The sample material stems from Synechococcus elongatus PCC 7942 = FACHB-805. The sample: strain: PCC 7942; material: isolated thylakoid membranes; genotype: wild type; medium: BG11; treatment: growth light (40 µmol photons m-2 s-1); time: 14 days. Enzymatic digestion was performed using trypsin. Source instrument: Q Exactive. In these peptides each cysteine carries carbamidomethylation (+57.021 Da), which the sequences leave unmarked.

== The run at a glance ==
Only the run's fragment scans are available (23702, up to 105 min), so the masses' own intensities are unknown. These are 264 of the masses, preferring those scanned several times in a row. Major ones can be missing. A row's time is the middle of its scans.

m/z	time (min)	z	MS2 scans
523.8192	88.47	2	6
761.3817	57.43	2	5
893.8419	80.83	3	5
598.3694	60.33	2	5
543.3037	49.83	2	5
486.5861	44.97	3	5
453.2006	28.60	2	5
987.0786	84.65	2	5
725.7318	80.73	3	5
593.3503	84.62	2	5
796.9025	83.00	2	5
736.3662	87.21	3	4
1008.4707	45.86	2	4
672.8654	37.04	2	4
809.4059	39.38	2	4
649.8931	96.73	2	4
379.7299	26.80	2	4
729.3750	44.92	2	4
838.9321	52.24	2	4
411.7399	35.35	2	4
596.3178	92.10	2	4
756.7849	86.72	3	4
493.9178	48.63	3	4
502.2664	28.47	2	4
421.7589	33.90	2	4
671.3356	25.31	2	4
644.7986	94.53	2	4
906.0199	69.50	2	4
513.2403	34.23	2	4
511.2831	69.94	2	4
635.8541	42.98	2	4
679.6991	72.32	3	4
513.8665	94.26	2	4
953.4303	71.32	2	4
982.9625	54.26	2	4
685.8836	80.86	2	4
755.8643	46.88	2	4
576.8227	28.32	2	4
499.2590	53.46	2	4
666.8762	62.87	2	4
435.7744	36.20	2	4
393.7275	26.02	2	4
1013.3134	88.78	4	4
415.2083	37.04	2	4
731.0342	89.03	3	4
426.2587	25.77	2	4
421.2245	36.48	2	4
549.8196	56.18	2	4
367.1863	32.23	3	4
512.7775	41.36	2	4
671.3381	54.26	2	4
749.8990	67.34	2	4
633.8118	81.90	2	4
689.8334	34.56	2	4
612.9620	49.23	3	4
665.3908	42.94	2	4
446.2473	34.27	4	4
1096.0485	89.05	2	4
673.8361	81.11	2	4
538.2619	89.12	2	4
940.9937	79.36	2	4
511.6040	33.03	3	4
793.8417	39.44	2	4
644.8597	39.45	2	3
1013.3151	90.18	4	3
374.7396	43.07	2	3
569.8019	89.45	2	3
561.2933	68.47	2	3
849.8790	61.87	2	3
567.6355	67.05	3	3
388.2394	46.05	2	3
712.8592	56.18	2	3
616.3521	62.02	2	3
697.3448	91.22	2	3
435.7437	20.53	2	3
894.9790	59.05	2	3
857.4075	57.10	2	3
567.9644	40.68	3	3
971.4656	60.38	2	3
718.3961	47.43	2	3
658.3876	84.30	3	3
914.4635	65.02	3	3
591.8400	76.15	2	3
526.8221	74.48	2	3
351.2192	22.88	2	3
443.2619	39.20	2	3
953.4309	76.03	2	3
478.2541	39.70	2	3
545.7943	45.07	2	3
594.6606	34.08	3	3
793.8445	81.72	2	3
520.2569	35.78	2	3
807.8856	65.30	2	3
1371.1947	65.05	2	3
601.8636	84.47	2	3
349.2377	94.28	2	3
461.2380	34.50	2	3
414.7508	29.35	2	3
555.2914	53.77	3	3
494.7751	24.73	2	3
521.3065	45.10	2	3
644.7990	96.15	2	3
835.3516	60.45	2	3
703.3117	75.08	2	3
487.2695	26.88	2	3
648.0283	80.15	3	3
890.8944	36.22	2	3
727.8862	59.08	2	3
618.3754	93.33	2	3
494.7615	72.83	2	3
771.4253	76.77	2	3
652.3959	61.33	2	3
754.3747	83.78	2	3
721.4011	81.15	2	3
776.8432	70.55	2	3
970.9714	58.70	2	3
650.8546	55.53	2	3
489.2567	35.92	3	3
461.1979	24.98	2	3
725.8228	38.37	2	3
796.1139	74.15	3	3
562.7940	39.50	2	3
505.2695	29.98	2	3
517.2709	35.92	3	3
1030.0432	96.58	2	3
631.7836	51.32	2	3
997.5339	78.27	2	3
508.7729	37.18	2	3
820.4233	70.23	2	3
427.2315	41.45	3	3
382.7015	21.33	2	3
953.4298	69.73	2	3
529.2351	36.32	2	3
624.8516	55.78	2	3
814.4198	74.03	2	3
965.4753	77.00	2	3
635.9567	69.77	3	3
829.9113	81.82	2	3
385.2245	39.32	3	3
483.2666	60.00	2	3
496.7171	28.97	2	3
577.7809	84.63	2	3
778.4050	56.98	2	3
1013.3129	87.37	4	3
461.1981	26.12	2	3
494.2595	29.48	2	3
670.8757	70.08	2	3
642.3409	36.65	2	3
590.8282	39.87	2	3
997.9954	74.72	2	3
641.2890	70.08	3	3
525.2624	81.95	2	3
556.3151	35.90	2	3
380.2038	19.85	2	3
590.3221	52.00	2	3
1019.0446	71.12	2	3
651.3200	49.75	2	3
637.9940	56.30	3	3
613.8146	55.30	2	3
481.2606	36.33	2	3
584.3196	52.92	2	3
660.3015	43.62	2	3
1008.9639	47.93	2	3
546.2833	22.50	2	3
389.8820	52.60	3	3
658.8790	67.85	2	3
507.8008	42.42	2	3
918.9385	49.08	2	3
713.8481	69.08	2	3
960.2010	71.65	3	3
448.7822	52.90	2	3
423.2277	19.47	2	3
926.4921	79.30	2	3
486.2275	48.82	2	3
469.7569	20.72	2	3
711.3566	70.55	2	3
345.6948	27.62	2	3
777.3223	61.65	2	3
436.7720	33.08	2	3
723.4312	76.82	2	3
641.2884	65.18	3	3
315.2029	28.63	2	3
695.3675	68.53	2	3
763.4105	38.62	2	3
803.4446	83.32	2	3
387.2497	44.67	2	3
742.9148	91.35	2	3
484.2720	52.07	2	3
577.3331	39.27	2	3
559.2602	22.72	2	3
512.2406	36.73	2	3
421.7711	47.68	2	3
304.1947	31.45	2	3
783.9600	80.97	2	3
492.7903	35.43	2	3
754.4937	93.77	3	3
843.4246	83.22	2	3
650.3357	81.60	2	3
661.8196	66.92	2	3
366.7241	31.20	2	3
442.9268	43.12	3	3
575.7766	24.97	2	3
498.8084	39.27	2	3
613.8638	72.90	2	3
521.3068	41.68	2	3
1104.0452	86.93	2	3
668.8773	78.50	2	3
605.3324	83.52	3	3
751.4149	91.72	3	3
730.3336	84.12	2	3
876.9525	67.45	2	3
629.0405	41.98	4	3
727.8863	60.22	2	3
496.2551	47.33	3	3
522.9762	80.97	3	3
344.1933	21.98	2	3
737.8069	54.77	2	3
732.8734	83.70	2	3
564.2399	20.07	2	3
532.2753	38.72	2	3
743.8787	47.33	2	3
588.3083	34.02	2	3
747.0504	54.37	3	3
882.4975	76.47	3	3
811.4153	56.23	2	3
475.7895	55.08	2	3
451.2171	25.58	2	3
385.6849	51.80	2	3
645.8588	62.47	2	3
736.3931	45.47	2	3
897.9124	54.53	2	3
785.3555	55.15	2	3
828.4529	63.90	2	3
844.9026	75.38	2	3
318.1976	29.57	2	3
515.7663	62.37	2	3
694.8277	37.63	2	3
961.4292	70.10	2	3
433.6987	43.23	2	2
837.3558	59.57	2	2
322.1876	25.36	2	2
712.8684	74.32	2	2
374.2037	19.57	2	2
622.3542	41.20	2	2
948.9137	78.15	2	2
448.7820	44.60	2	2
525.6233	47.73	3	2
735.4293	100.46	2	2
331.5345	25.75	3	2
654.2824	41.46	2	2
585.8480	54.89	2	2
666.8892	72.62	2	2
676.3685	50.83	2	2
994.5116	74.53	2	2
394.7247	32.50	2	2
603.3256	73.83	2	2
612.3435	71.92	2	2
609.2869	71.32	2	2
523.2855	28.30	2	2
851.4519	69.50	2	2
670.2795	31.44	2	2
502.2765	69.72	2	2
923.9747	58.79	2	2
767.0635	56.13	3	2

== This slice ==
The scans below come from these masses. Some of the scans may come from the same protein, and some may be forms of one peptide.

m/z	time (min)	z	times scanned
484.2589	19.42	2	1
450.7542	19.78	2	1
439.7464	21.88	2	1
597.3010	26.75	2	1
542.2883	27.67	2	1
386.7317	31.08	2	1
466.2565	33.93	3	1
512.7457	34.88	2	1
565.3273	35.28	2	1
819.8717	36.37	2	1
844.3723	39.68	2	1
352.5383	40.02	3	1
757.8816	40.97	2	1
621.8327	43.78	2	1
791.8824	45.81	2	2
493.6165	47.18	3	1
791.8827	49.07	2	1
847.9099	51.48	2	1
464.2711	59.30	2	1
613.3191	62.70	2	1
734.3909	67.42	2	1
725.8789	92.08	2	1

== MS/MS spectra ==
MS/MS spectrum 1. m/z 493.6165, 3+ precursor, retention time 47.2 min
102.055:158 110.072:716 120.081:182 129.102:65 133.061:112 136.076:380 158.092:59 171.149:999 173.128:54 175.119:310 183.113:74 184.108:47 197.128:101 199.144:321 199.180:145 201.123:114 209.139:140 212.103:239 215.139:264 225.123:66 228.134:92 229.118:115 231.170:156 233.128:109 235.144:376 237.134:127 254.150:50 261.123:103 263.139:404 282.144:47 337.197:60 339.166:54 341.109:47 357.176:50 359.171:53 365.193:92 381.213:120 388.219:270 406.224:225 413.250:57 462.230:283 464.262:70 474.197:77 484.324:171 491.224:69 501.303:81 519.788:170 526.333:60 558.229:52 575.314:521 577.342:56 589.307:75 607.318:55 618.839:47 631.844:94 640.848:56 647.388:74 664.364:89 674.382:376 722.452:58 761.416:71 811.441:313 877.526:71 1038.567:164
Proposed peptide: VVELGGLHVIGTER [99%]
Source protein: Protein translocase subunit SecA (secA, Q55357)
Fragment assignments: y1 (175.119) | y4 (462.230) | y5 (575.314) | y6 (674.382) | y7 (811.441) | y7^2+ (406.224) | y10 (1038.567) | y10^2+ (519.788) | y12^2+ (640.848) | b2 (199.144) | y1-NH3 (158.092) | y12-H2O^2+ (631.844) | a2 (171.149) | internal VE-CO (201.123) | internal HV-CO (209.139) | internal LGG (228.134) | internal VE (229.118) | internal HV (237.134) | internal ELGG (357.176) | internal GGLH (365.193) | Imm-E (102.055) | Imm-H (110.072)

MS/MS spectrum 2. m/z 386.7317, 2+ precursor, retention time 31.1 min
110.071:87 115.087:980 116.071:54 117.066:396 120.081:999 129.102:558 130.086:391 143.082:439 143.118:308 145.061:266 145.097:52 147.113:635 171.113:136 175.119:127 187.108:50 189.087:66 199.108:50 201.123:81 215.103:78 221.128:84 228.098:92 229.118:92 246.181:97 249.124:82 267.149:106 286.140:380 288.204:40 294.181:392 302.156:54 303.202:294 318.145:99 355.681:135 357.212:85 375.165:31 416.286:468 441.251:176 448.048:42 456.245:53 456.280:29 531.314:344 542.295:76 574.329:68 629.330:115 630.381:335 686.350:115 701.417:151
Proposed peptide: AAVDLGVK [99%]
Source protein: Protein translocase subunit SecA (secA, Q55357)
Fragment assignments: y1 (147.113) | y2 (246.181) | y3 (303.202) | y4 (416.286) | y5 (531.314) | y6 (630.381) | y7 (701.417) | b2 (143.082) | y1-H2O (129.102) | y1-NH3 (130.086) | a2 (115.087) | internal AV-CO (143.118) | internal AV (171.113) | internal VD-CO (187.108) | internal DL-CO (201.123) | internal VD (215.103) | internal DL (229.118) | internal AVD (286.140)
Looks chimeric with: SGSTFFK, charge 2, m/z 387.20; its peaks: b2 (145.061) | y2 (294.181) | y3 (441.251) | y4 (542.295) | y5 (629.330) | y6 (686.350)

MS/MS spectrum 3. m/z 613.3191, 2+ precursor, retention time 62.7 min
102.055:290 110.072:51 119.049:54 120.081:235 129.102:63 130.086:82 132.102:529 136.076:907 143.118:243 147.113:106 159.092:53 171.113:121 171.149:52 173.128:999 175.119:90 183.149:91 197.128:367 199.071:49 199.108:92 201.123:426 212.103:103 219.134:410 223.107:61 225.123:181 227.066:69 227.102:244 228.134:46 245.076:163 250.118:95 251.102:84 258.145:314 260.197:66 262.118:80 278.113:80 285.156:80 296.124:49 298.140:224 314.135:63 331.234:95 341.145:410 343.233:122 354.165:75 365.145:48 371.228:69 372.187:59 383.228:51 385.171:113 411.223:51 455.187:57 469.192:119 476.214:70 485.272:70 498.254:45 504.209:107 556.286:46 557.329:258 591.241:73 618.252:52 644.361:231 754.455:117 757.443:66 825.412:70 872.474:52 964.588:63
Proposed peptide: (pyro)-QLEDLSPEAIK [99%]
Source protein: Protein translocase subunit SecA (secA, Q55357)
Fragment assignments: y1 (147.113) | y2 (260.197) | y3 (331.234) | y5 (557.329) | y6 (644.361) | y7 (757.443) | y8 (872.474) | b2 (225.123) | b3 (354.165) | b4 (469.192) | y1-H2O (129.102) | y1-NH3 (130.086) | a2 (197.128) | Imm-E (102.055)

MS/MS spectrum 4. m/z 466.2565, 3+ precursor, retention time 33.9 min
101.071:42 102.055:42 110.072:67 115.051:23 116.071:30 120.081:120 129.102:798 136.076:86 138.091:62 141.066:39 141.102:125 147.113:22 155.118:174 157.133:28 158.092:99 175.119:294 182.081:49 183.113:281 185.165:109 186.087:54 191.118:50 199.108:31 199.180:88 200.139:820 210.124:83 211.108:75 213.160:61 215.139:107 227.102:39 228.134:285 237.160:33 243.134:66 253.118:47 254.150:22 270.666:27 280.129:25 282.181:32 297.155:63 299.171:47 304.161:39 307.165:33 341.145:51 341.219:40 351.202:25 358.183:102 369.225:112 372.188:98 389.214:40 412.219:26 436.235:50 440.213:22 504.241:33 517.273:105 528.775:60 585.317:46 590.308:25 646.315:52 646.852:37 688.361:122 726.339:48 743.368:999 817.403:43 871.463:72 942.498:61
Proposed peptide: NLLNAKPENVER [99%]
Source protein: Protein translocase subunit SecA (secA, Q55357)
Fragment assignments: y1 (175.119) | y2 (304.161) | y4 (517.273) | y5 (646.315) | y6 (743.368) | y6^2+ (372.188) | y7 (871.463) | y7^2+ (436.235) | y8 (942.498) | y9^2+ (528.775) | y10^2+ (585.317) | b2 (228.134) | b3 (341.219) | y1-NH3 (158.092) | y6-NH3 (726.339) | b2-H2O (210.124) | b2-NH3 (211.108) | a2 (200.139) | internal NA (186.087) | internal PE-CO (199.108) | internal PE (227.102) | internal LNA (299.171) | internal PEN (341.145) | internal PENV (440.213) | Imm-E (102.055)

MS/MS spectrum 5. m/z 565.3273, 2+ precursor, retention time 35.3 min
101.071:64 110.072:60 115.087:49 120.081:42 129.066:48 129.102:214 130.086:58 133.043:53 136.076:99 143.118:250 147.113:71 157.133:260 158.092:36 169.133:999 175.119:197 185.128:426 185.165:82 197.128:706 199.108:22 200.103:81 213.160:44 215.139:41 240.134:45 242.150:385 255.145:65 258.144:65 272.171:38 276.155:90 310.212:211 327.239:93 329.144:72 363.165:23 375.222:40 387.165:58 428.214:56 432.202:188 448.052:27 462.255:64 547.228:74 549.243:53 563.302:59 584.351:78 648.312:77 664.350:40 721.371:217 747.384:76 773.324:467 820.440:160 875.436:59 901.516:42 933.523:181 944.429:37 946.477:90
Proposed peptide: PVLVGTTSVEK [99%]
Source protein: Protein translocase subunit SecA (secA, Q55357)
Fragment assignments: y1 (147.113) | y2 (276.155) | y3 (375.222) | y4 (462.255) | y5 (563.302) | y6 (664.350) | y7 (721.371) | y8 (820.440) | y9 (933.523) | b2 (197.128) | b3 (310.212) | y1-H2O (129.102) | y1-NH3 (130.086) | y2-H2O (258.144) | a2 (169.133) | internal VL-CO (185.165) | internal VL (213.160)

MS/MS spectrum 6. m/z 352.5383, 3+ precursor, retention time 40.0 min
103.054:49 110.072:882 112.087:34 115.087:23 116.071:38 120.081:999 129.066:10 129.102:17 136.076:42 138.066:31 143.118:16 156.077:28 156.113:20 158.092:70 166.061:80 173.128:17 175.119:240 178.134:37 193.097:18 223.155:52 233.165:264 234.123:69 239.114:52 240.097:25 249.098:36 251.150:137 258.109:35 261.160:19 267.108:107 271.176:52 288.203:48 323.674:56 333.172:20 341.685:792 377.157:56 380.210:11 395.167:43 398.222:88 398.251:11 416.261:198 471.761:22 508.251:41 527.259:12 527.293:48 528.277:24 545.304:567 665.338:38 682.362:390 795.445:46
Proposed peptide: IFLHEQLR [99%]
Source protein: Protein translocase subunit SecA (secA, Q55357)
Fragment assignments: y1 (175.119) | y2 (288.203) | y3 (416.261) | y4 (545.304) | y5 (682.362) | y5^2+ (341.685) | y6 (795.445) | y7^2+ (471.761) | b2 (261.160) | y1-NH3 (158.092) | y2-NH3 (271.176) | y3-H2O (398.251) | y4-H2O (527.293) | y4-NH3 (528.277) | y5-NH3 (665.338) | y5-NH3^2+ (333.172) | a2 (233.165) | internal LH-CO (223.155) | internal HE-CO (239.114) | internal EQ-H2O (240.097) | internal HE-H2O (249.098) | internal LH (251.150) | internal EQ (258.109) | internal HE (267.108) | internal HEQ-H2O (377.157) | internal HEQ (395.167) | internal LHEQ (508.251) | internal FLHE (527.259) | Imm-H (110.072) | Imm-R-NH3 (112.087) | Imm-F (120.081)

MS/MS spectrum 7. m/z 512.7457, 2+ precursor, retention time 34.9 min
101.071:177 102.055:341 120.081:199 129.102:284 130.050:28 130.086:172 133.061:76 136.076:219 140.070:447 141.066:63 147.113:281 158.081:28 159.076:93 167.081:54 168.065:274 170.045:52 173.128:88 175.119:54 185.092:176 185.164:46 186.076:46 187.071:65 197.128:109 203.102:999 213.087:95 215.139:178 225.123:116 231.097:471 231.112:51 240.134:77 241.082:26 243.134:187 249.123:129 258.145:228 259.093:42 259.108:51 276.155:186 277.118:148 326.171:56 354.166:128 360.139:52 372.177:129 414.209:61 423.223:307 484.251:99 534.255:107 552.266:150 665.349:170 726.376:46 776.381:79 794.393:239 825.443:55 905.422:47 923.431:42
Proposed peptide: TEELEFEK [99%]
Source protein: Protein translocase subunit SecA (secA, Q55357)
Fragment assignments: y1 (147.113) | y2 (276.155) | y3 (423.223) | y4 (552.266) | y5 (665.349) | y6 (794.393) | y7 (923.431) | b2 (231.097) | b3 (360.139) | y1-H2O (129.102) | y1-NH3 (130.086) | y2-H2O (258.145) | y4-H2O (534.255) | y6-H2O (776.381) | y7-H2O (905.422) | b2-H2O (213.087) | a2 (203.102) | internal EL-CO (215.139) | internal EL-H2O (225.123) | internal EE-H2O (241.082) | internal EL (243.134) | internal EF-CO (249.123) | internal EE (259.093) | internal EF-H2O (259.108) | internal EF (277.118) | internal EEL-H2O (354.166) | internal EEL (372.177) | Imm-E (102.055) | Imm-F (120.081)

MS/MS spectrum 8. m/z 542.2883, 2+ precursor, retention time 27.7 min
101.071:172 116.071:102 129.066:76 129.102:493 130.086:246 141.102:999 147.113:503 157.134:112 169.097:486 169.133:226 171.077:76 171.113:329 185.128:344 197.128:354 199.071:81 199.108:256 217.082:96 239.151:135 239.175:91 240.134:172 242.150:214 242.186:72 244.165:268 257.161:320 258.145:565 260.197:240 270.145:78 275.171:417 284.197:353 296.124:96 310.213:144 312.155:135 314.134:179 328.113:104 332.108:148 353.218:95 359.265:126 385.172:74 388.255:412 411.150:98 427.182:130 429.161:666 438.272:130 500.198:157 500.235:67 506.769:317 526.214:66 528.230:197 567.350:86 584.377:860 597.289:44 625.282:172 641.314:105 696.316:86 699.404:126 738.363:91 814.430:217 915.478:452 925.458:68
Proposed peptide: APTDDPVIQK [99%]
Source protein: Protein translocase subunit SecA (secA, Q55357)
Fragment assignments: y1 (147.113) | y2 (275.171) | y3 (388.255) | y5 (584.377) | y6 (699.404) | y7 (814.430) | y8 (915.478) | y9^2+ (506.769) | b2 (169.097) | b3 (270.145) | b4 (385.172) | b5 (500.198) | b7 (696.316) | y1-H2O (129.102) | y1-NH3 (130.086) | y2-H2O (257.161) | y2-NH3 (258.145) | y5-NH3 (567.350) | a2 (141.102) | a3 (242.150) | internal PV-CO (169.133) | internal PT-CO (171.113) | internal PV (197.128) | internal TD-H2O (199.071) | internal PT (199.108) | internal TD (217.082) | internal PTD-H2O (296.124) | internal PVI (310.213) | internal DPV (312.155) | internal PTD (314.134) | internal DDP (328.113) | internal TDD (332.108) | internal DDPV (427.182) | internal PTDD (429.161) | internal PVIQ (438.272) | internal PTDDP (526.214) | internal PTDDPV (625.282) | Imm-Q (101.071)

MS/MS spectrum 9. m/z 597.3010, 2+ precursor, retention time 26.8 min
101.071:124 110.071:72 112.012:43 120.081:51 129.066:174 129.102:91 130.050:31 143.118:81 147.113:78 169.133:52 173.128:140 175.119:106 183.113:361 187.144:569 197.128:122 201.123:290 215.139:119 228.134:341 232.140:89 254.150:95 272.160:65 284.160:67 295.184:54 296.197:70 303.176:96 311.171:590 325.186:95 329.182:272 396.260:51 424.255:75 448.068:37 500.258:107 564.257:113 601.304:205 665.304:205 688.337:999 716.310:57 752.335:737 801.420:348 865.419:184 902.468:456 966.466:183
Proposed peptide: GAVTISTNM(ox)AGR [99%]
Source protein: Protein translocase subunit SecA (secA, Q55357)
Fragment assignments: y1 (175.119) | y2 (232.140) | y3 (303.176) | y5 (564.257) | y6 (665.304) | y7 (752.335) | y8 (865.419) | y9 (966.466) | b2 (129.066) | b3 (228.134) | b4 (329.182) | y5-CH4SO (500.258) | y6-CH4SO (601.304) | y7-CH4SO (688.337) | y8-CH4SO (801.420) | y9-CH4SO (902.468) | b4-H2O (311.171) | b5-H2O (424.255) | a2 (101.071) | internal VT-CO (173.128) | internal VT-H2O (183.113) | internal TI-CO (187.144) | internal TI-H2O (197.128) | internal VT (201.123) | internal TI (215.139) | internal AVT-H2O (254.150) | internal AVT (272.160)

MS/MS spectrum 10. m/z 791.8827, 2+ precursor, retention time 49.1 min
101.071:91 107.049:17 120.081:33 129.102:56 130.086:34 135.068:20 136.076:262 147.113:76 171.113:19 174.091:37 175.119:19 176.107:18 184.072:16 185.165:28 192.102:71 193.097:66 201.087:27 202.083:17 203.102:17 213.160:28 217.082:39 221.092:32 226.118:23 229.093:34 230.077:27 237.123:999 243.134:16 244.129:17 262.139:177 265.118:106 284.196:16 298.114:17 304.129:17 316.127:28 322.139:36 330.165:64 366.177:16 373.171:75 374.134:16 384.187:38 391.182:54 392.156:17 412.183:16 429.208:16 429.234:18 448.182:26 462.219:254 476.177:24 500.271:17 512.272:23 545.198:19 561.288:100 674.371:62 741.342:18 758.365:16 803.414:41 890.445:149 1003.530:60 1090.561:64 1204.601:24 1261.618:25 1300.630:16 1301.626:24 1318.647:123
Proposed peptide: TYGGNSLSELVAEDK [99%]
Source protein: Protein translocase subunit SecA (secA, Q55357)
Fragment assignments: y1 (147.113) | y2 (262.139) | y3 (391.182) | y4 (462.219) | y5 (561.288) | y6 (674.371) | y7 (803.414) | y8 (890.445) | y9 (1003.530) | y10 (1090.561) | y11 (1204.601) | y12 (1261.618) | y13 (1318.647) | b2 (265.118) | b3 (322.139) | y1-H2O (129.102) | y1-NH3 (130.086) | y2-H2O (244.129) | y3-H2O (373.171) | y13-H2O (1300.630) | y13-NH3 (1301.626) | b3-H2O (304.129) | b5-NH3 (476.177) | a2 (237.123) | internal VA (171.113) | internal NS-H2O (184.072) | internal LV-CO (185.165) | internal YG-CO (193.097) | internal AE (201.087) | internal NS (202.083) | internal LV (213.160) | internal SE (217.082) | internal YG (221.092) | internal GGN (229.093) | internal EL (243.134) | internal LVA (284.196) | internal GGNS (316.127) | internal LSE (330.165) | internal YGGN (392.156) | internal SELV (429.234) | Imm-Y (136.076)

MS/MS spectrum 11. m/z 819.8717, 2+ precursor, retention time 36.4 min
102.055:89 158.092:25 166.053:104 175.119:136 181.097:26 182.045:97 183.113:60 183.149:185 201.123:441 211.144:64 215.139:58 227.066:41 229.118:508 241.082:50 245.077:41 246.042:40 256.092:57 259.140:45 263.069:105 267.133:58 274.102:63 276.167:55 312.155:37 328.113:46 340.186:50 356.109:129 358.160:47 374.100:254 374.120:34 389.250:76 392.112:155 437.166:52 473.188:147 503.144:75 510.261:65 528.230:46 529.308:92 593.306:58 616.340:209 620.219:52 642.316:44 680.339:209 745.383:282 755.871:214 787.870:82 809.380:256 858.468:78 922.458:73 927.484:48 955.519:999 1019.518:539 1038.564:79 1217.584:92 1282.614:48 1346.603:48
Proposed peptide: VEEDM(ox)PIESGM(ox)LTR [99%]
Source protein: Protein translocase subunit SecA (secA, Q55357)
Fragment assignments: y1 (175.119) | y2 (276.167) | y3 (389.250) | y5 (593.306) | y6 (680.339) | y7 (809.380) | y8 (922.458) | y9 (1019.518) | y9^2+ (510.261) | b2 (229.118) | b3 (358.160) | b4 (473.188) | b5 (620.219) | y1-NH3 (158.092) | y2-NH3 (259.140) | y5-CH4SO (529.308) | y6-CH4SO (616.340) | y7-CH4SO (745.383) | y8-CH4SO (858.468) | y9-CH4SO (955.519) | y11-CH4SO (1217.584) | a2 (201.123) | prec-CH4SO^2+ (787.870) | internal ESG-H2O (256.092) | internal ESG (274.102) | internal PIE (340.186) | internal EED-H2O (356.109) | internal EDM(ox)-H2O (374.100) | internal EED (374.120) | internal EDM(ox) (392.112) | Imm-E (102.055)

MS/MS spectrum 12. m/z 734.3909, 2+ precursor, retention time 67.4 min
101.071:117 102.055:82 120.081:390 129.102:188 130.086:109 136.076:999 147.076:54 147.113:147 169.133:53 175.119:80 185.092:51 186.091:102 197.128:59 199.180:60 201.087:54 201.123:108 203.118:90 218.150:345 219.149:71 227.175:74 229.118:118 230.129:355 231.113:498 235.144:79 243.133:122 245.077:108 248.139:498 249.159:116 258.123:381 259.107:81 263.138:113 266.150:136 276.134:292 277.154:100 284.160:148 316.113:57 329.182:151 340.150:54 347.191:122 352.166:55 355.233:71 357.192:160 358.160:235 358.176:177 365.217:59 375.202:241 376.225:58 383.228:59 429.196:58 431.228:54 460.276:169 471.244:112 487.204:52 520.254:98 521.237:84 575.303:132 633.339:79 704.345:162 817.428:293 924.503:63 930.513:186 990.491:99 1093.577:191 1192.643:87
Proposed peptide: QFVYLLEDLEAK [99%]
Source protein: Protein translocase subunit SecA (secA, Q55357)
Fragment assignments: y1 (147.113) | y2 (218.150) | y3 (347.191) | y4 (460.276) | y5 (575.303) | y6 (704.345) | y7 (817.428) | y8 (930.513) | y9 (1093.577) | y10 (1192.643) | b2 (276.134) | b3 (375.202) | y1-H2O (129.102) | y1-NH3 (130.086) | y2-NH3 (201.123) | y3-H2O (329.182) | b2-H2O (258.123) | b2-NH3 (259.107) | b3-H2O (357.192) | b3-NH3 (358.176) | b4-H2O (520.254) | b4-NH3 (521.237) | b5-H2O (633.339) | b8-H2O (990.491) | a1 (101.071) | a2 (248.139) | internal LL-CO (199.180) | internal EA (201.087) | internal LL (227.175) | internal DL (229.118) | internal VY-CO (235.144) | internal LE (243.133) | internal ED (245.077) | internal YL-CO (249.159) | internal VY (263.138) | internal YL (277.154) | internal LED-H2O (340.150) | internal LED (358.160) | internal VYL (376.225) | internal DLEA (429.196) | internal LLED (471.244) | internal EDLE (487.204) | Imm-E (102.055) | Imm-F (120.081) | Imm-Y (136.076)

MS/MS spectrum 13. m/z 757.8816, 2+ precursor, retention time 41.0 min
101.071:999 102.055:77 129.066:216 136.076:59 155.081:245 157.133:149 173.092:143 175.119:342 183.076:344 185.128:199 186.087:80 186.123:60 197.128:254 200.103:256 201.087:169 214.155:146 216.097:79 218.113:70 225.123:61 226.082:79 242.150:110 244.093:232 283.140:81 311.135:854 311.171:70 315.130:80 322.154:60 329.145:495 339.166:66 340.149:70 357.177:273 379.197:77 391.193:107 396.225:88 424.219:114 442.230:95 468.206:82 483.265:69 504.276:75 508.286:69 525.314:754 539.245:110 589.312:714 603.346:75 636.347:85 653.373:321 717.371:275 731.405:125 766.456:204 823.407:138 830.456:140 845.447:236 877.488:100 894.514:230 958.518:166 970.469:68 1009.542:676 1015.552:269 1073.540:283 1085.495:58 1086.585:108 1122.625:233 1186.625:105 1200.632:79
Proposed peptide: EAQIDQIQPGLM(ox)R [90%]
Source protein: Protein translocase subunit SecA (secA, Q55357)
Fragment assignments: y1 (175.119) | y2 (322.154) | y5 (589.312) | y6 (717.371) | y7 (830.456) | y8 (958.518) | y9 (1073.540) | y10 (1186.625) | b2 (201.087) | b3 (329.145) | b4 (442.230) | y5-CH4SO (525.314) | y6-CH4SO (653.373) | y7-CH4SO (766.456) | y8-CH4SO (894.514) | y9-CH4SO (1009.542) | y10-CH4SO (1122.625) | b2-H2O (183.076) | b3-H2O (311.135) | b4-H2O (424.219) | b5-H2O (539.245) | a1 (102.055) | a2 (173.092) | internal QPG (283.140) | internal QID (357.177) | internal IQPG (396.225) | Imm-Q (101.071)
Looks chimeric with: ITNVDFPENPRPN, charge 2, m/z 756.88; its peaks: y4 (483.265) | y7 (823.407) | y8 (970.469) | y9 (1085.495)

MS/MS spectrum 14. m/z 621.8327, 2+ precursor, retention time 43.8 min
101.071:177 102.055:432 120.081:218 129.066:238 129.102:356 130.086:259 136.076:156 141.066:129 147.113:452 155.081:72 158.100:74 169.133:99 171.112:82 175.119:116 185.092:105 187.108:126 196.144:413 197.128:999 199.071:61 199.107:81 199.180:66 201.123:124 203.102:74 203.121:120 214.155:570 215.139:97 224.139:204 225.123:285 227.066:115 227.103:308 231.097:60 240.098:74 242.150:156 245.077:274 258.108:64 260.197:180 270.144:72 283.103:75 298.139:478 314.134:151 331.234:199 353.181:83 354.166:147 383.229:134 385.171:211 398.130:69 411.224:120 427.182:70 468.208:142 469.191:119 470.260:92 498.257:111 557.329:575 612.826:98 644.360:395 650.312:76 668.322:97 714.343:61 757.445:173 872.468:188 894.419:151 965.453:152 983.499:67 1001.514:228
Against scan 3, the neutral mass is about 17.03 Da heavier. Shared peaks include scan 3's y1, y2, y3, y5, y6, y7 and y8. Shifted by that mass: that scan's b2 to 242.150.
Proposed peptide: QLEDLSPEAIK [99%]
Source protein: Protein translocase subunit SecA (secA, Q55357)
Fragment assignments: y1 (147.113) | y2 (260.197) | y3 (331.234) | y5 (557.329) | y6 (644.360) | y7 (757.445) | y8 (872.468) | y9 (1001.514) | b2 (242.150) | y1-H2O (129.102) | y1-NH3 (130.086) | y9-H2O (983.499) | b2-H2O (224.139) | b2-NH3 (225.123) | b3-H2O (353.181) | b3-NH3 (354.166) | b4-H2O (468.208) | b4-NH3 (469.191) | b6-H2O (668.322) | b8-H2O (894.419) | b9-H2O (965.453) | a1 (101.071) | a2 (214.155) | prec-H2O^2+ (612.826) | internal SP (185.092) | internal PE-CO (199.107) | internal LS (201.123) | internal ED-H2O (227.066) | internal PE (227.103) | internal ED (245.077) | internal PEA (298.139) | internal SPE (314.134) | internal SPEA (385.171) | internal PEAI (411.224) | Imm-E (102.055)

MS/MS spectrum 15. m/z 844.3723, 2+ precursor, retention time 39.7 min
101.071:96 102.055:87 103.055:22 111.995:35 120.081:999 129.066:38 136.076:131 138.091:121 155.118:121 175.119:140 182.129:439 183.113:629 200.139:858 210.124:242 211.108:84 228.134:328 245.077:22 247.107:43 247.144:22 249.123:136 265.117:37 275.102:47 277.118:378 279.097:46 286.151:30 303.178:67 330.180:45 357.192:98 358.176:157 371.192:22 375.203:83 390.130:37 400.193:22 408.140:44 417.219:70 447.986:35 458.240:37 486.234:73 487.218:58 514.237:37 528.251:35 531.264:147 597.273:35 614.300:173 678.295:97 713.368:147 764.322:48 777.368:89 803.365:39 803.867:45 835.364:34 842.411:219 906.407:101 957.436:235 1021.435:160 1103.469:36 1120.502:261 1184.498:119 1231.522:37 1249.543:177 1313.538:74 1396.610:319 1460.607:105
Proposed peptide: QVFEYDEVM(ox)NNQR [99%]
Source protein: Protein translocase subunit SecA (secA, Q55357)
Fragment assignments: y1 (175.119) | y2 (303.178) | y3 (417.219) | y4 (531.264) | y5 (678.295) | y6 (777.368) | y7 (906.407) | y8 (1021.435) | y9 (1184.498) | y10 (1313.538) | y11 (1460.607) | b2 (228.134) | b3 (375.203) | y2-NH3 (286.151) | y3-NH3 (400.193) | y4-NH3 (514.237) | y5-CH4SO (614.300) | y6-CH4SO (713.368) | y7-CH4SO (842.411) | y8-CH4SO (957.436) | y9-CH4SO (1120.502) | y10-CH4SO (1249.543) | y11-CH4SO (1396.610) | b2-H2O (210.124) | b2-NH3 (211.108) | b3-H2O (357.192) | b3-NH3 (358.176) | b4-H2O (486.234) | b4-NH3 (487.218) | b6-H2O (764.322) | a1 (101.071) | a2 (200.139) | prec-H2O^2+ (835.364) | internal DE (245.077) | internal VF (247.144) | internal FE-CO (249.123) | internal FE (277.118) | internal YD (279.097) | internal EYD-H2O (390.130) | internal EYD (408.140) | Imm-E (102.055) | Imm-F (120.081) | Imm-Y (136.076)

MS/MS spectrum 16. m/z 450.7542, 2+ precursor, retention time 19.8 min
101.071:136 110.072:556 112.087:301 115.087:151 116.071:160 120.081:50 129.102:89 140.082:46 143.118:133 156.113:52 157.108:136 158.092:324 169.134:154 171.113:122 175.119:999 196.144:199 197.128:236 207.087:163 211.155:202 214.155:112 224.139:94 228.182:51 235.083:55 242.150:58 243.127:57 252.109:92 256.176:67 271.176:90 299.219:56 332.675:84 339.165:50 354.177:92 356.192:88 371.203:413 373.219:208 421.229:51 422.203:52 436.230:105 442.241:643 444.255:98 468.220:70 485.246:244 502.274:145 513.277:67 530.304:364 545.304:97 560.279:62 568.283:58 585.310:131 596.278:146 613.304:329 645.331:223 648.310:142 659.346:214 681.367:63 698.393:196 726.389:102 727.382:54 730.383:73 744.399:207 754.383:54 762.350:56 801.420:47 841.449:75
Proposed peptide: RVDNQLR [99%]
Source protein: Protein translocase subunit SecA (secA, Q55357)
Fragment assignments: y1 (175.119) | y4 (530.304) | y5 (645.331) | y6 (744.399) | b2 (256.176) | b3 (371.203) | b4 (485.246) | b4^2+ (243.127) | b5 (613.304) | b6 (726.389) | y1-H2O (157.108) | y1-NH3 (158.092) | y2-NH3 (271.176) | y4-NH3 (513.277) | b3-NH3 (354.177) | b4-NH3 (468.220) | b5-NH3 (596.278) | a2 (228.182) | a5 (585.310) | a6 (698.393) | prec-NH3^2+ (442.241) | internal QL-CO (214.155) | internal QL (242.150) | internal NQL (356.192) | Imm-Q (101.071) | Imm-R-NH3 (112.087)

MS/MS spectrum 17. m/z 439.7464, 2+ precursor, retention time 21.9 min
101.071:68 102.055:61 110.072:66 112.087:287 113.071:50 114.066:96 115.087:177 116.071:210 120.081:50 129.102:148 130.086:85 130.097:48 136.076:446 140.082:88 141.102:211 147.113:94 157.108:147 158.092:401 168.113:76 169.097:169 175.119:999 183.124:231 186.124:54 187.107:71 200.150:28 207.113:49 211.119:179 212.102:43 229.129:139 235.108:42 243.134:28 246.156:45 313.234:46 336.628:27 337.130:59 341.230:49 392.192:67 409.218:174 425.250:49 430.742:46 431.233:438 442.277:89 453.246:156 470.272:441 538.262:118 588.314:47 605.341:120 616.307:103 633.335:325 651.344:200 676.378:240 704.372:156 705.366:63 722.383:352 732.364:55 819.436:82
Proposed peptide: RAIYEAR [50%]; or RAIYAER [15%]; or something else [35%]
These differ by one swap of neighbours.
Fragment assignments under the best match: y1 (175.119) | y2 (246.156) | y4 (538.262) | y5 (651.344) | y6 (722.383) | b3 (341.230) | b5 (633.335) | b6 (704.372) | y1-H2O (157.108) | y1-NH3 (158.092) | y2-NH3 (229.129) | b2-NH3 (211.119) | b5-NH3 (616.307) | a2 (200.150) | a3 (313.234) | a5 (605.341) | a6 (676.378) | prec-H2O^2+ (430.742) | prec-NH3^2+ (431.233) | Imm-E (102.055) | Imm-R-NH3 (112.087) | Imm-Y (136.076)

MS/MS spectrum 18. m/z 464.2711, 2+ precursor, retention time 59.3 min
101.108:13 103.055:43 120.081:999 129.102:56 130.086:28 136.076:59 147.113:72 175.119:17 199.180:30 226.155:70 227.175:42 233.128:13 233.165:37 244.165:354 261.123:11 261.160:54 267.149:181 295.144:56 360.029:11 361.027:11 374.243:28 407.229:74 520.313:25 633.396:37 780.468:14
Proposed peptide: FFLLYPK [99%]
Source protein: Protein translocase subunit SecA (secA, Q55357)
Fragment assignments: y1 (147.113) | y2 (244.165) | y3 (407.229) | y4 (520.313) | y5 (633.396) | y6 (780.468) | b2 (295.144) | y1-H2O (129.102) | y1-NH3 (130.086) | y2-H2O (226.155) | a2 (267.149) | internal LL-CO (199.180) | internal LL (227.175) | internal YP-CO (233.128) | internal FL-CO (233.165) | internal YP (261.123) | internal FL (261.160) | internal FLL (374.243) | Imm-K (101.108) | Imm-F (120.081) | Imm-Y (136.076)

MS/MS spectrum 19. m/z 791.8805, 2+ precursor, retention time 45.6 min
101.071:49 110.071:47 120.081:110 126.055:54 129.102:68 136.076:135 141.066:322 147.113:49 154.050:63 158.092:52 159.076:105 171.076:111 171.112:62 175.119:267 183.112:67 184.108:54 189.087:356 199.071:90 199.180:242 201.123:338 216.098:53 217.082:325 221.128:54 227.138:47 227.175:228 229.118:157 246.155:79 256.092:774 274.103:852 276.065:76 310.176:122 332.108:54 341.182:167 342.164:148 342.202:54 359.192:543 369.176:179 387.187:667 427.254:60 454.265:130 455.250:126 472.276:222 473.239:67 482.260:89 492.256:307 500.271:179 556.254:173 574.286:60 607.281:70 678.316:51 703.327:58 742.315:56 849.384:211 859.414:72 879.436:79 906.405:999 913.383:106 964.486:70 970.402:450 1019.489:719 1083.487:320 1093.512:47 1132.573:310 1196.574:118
Proposed peptide: GTDIILGGNADYM(ox)AR [99%]
Source protein: Protein translocase subunit SecA (secA, Q55357)
Fragment assignments: y1 (175.119) | y2 (246.155) | y4 (556.254) | y6 (742.315) | y8 (913.383) | y9 (970.402) | y10 (1083.487) | y11 (1196.574) | b2 (159.076) | b3 (274.103) | b4 (387.187) | b5 (500.271) | y1-NH3 (158.092) | y4-CH4SO (492.256) | y5-CH4SO (607.281) | y6-CH4SO (678.316) | y8-CH4SO (849.384) | y9-CH4SO (906.405) | y10-CH4SO (1019.489) | y11-CH4SO (1132.573) | b2-H2O (141.066) | b3-H2O (256.092) | b4-H2O (369.176) | b5-H2O (482.260) | a4 (359.192) | a5 (472.276) | internal DII (342.202) | Imm-Y (136.076)

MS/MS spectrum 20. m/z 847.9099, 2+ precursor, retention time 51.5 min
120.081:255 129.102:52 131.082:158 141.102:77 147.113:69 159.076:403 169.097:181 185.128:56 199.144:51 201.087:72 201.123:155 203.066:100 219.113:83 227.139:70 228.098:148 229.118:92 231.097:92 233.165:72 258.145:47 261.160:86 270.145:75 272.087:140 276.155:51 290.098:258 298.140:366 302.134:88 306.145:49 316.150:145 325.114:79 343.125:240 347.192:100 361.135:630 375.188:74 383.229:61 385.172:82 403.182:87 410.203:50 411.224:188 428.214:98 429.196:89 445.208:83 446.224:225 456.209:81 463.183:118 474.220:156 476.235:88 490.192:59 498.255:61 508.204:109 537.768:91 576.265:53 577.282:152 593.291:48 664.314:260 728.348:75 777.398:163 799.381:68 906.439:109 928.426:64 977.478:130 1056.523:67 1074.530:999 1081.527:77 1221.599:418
Proposed peptide: ASSDIFPAELSTEAEK [99%]
Source protein: Protein translocase subunit SecA (secA, Q55357)
Fragment assignments: y1 (147.113) | y2 (276.155) | y3 (347.192) | y4 (476.235) | y5 (577.282) | y6 (664.314) | y7 (777.398) | y8 (906.439) | y9 (977.478) | y10 (1074.530) | y10^2+ (537.768) | y11 (1221.599) | b2 (159.076) | b4 (361.135) | b5 (474.220) | y1-H2O (129.102) | y2-H2O (258.145) | y8-NH3^2+ (445.208) | y10-H2O (1056.523) | b3-H2O (228.098) | b4-H2O (343.125) | b5-H2O (456.209) | a2 (131.082) | a5 (446.224) | internal PA-CO (141.102) | internal PA (169.097) | internal AE (201.087) | internal LS (201.123) | internal SD (203.066) | internal DI (229.118) | internal TE (231.097) | internal IF-CO (233.165) | internal IF (261.160) | internal SSD-H2O (272.087) | internal SSD (290.098) | internal PAE (298.140) | internal TEA (302.134) | internal SDI (316.150) | internal SSDI (403.182) | internal PAEL (411.224) | internal PAELS (498.255) | Imm-F (120.081)

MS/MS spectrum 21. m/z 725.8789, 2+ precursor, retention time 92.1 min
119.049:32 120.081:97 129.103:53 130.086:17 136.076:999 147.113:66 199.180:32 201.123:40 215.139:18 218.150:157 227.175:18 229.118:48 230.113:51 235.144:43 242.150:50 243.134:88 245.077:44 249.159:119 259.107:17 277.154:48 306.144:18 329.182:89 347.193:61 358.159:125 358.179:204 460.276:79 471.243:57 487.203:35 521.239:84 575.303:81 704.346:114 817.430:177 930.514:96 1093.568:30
Against scan 12, this peptide measures about 17.02 Da lighter. The peaks in common include that scan's y2, y3, y4, y5, y6, y7, y8 and y9. Moved by the same mass: scan 12's b2 to 259.107, b3 to 358.179.
Proposed peptide: (pyro)-QFVYLLEDLEAK [99%]
Source protein: Protein translocase subunit SecA (secA, Q55357)
Fragment assignments: y1 (147.113) | y2 (218.150) | y3 (347.193) | y4 (460.276) | y5 (575.303) | y6 (704.346) | y7 (817.430) | y8 (930.514) | y9 (1093.568) | b2 (259.107) | b3 (358.179) | b4 (521.239) | y1-H2O (129.103) | y1-NH3 (130.086) | y2-NH3 (201.123) | y3-H2O (329.182) | internal LL-CO (199.180) | internal LE-CO (215.139) | internal LL (227.175) | internal DL (229.118) | internal LE (243.134) | internal ED (245.077) | internal YL-CO (249.159) | internal YL (277.154) | internal LED (358.159) | internal LLED (471.243) | internal EDLE (487.203) | Imm-F (120.081) | Imm-Y (136.076)

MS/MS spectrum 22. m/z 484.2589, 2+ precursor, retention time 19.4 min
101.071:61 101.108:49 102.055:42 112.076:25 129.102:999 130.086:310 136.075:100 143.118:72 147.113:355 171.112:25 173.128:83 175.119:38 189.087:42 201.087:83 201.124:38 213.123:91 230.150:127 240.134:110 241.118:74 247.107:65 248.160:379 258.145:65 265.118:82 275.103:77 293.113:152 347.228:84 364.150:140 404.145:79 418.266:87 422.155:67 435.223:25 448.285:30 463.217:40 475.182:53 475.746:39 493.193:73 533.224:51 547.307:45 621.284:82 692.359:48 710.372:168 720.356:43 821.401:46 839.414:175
Proposed peptide: KEYEAVTK [99%]
Source protein: Protein translocase subunit SecA (secA, Q55357)
Fragment assignments: y1 (147.113) | y2 (248.160) | y3 (347.228) | y4 (418.266) | y5 (547.307) | y6 (710.372) | y7 (839.414) | b2 (258.145) | b5 (621.284) | b6 (720.356) | b7 (821.401) | y1-H2O (129.102) | y1-NH3 (130.086) | y4-NH3^2+ (201.124) | y6-H2O (692.359) | b2-H2O (240.134) | b2-NH3 (241.118) | b4-NH3 (533.224) | a1 (101.108) | a2 (230.150) | prec-NH3^2+ (475.746) | internal AV-CO (143.118) | internal AV (171.112) | internal EA (201.087) | internal EY-CO (265.118) | internal EY-H2O (275.103) | internal EY (293.113) | internal YEA (364.150) | internal EYE-H2O (404.145) | internal EYE (422.155) | internal YEAV (463.217) | internal EYEA (493.193) | Imm-E (102.055) | Imm-Y (136.075)

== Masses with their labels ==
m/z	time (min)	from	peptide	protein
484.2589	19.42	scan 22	KEYEAVTK	secA
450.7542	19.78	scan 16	RVDNQLR	secA
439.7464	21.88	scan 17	RAIYEAR (uncertain)	-
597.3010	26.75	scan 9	GAVTISTNM(ox)AGR	secA
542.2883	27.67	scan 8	APTDDPVIQK	secA
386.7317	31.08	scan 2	AAVDLGVK	secA
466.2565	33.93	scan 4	NLLNAKPENVER	secA
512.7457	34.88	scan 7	TEELEFEK	secA
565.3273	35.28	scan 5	PVLVGTTSVEK	secA
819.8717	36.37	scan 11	VEEDM(ox)PIESGM(ox)LTR	secA
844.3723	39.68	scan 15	QVFEYDEVM(ox)NNQR	secA
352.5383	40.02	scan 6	IFLHEQLR	secA
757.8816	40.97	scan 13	EAQIDQIQPGLM(ox)R	secA
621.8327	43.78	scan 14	QLEDLSPEAIK	secA
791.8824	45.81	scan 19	GTDIILGGNADYM(ox)AR	secA
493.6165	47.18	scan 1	VVELGGLHVIGTER	secA
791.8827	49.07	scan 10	TYGGNSLSELVAEDK	secA
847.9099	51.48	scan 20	ASSDIFPAELSTEAEK	secA
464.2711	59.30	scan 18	FFLLYPK	secA
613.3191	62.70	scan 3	(pyro)-QLEDLSPEAIK	secA
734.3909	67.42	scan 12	QFVYLLEDLEAK	secA
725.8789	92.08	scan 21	(pyro)-QFVYLLEDLEAK	secA

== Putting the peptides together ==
- Scans 1, 2, 3, 4, 5, 6, 7, 8, 9, 10, 11, 12, 13, 14, 15, 16, 18, 19, 20, 21 and 22: 19 peptides of Protein translocase subunit SecA (secA, Q55357). These scans cover residues 375-381, 391-398, 446-456, 472-483, 495-521, 572-587, 591-613, 621-630, 640-647, 653-666, 671-677, 717-730, 749-761, 817-847 and 854-866 of its 948 residues.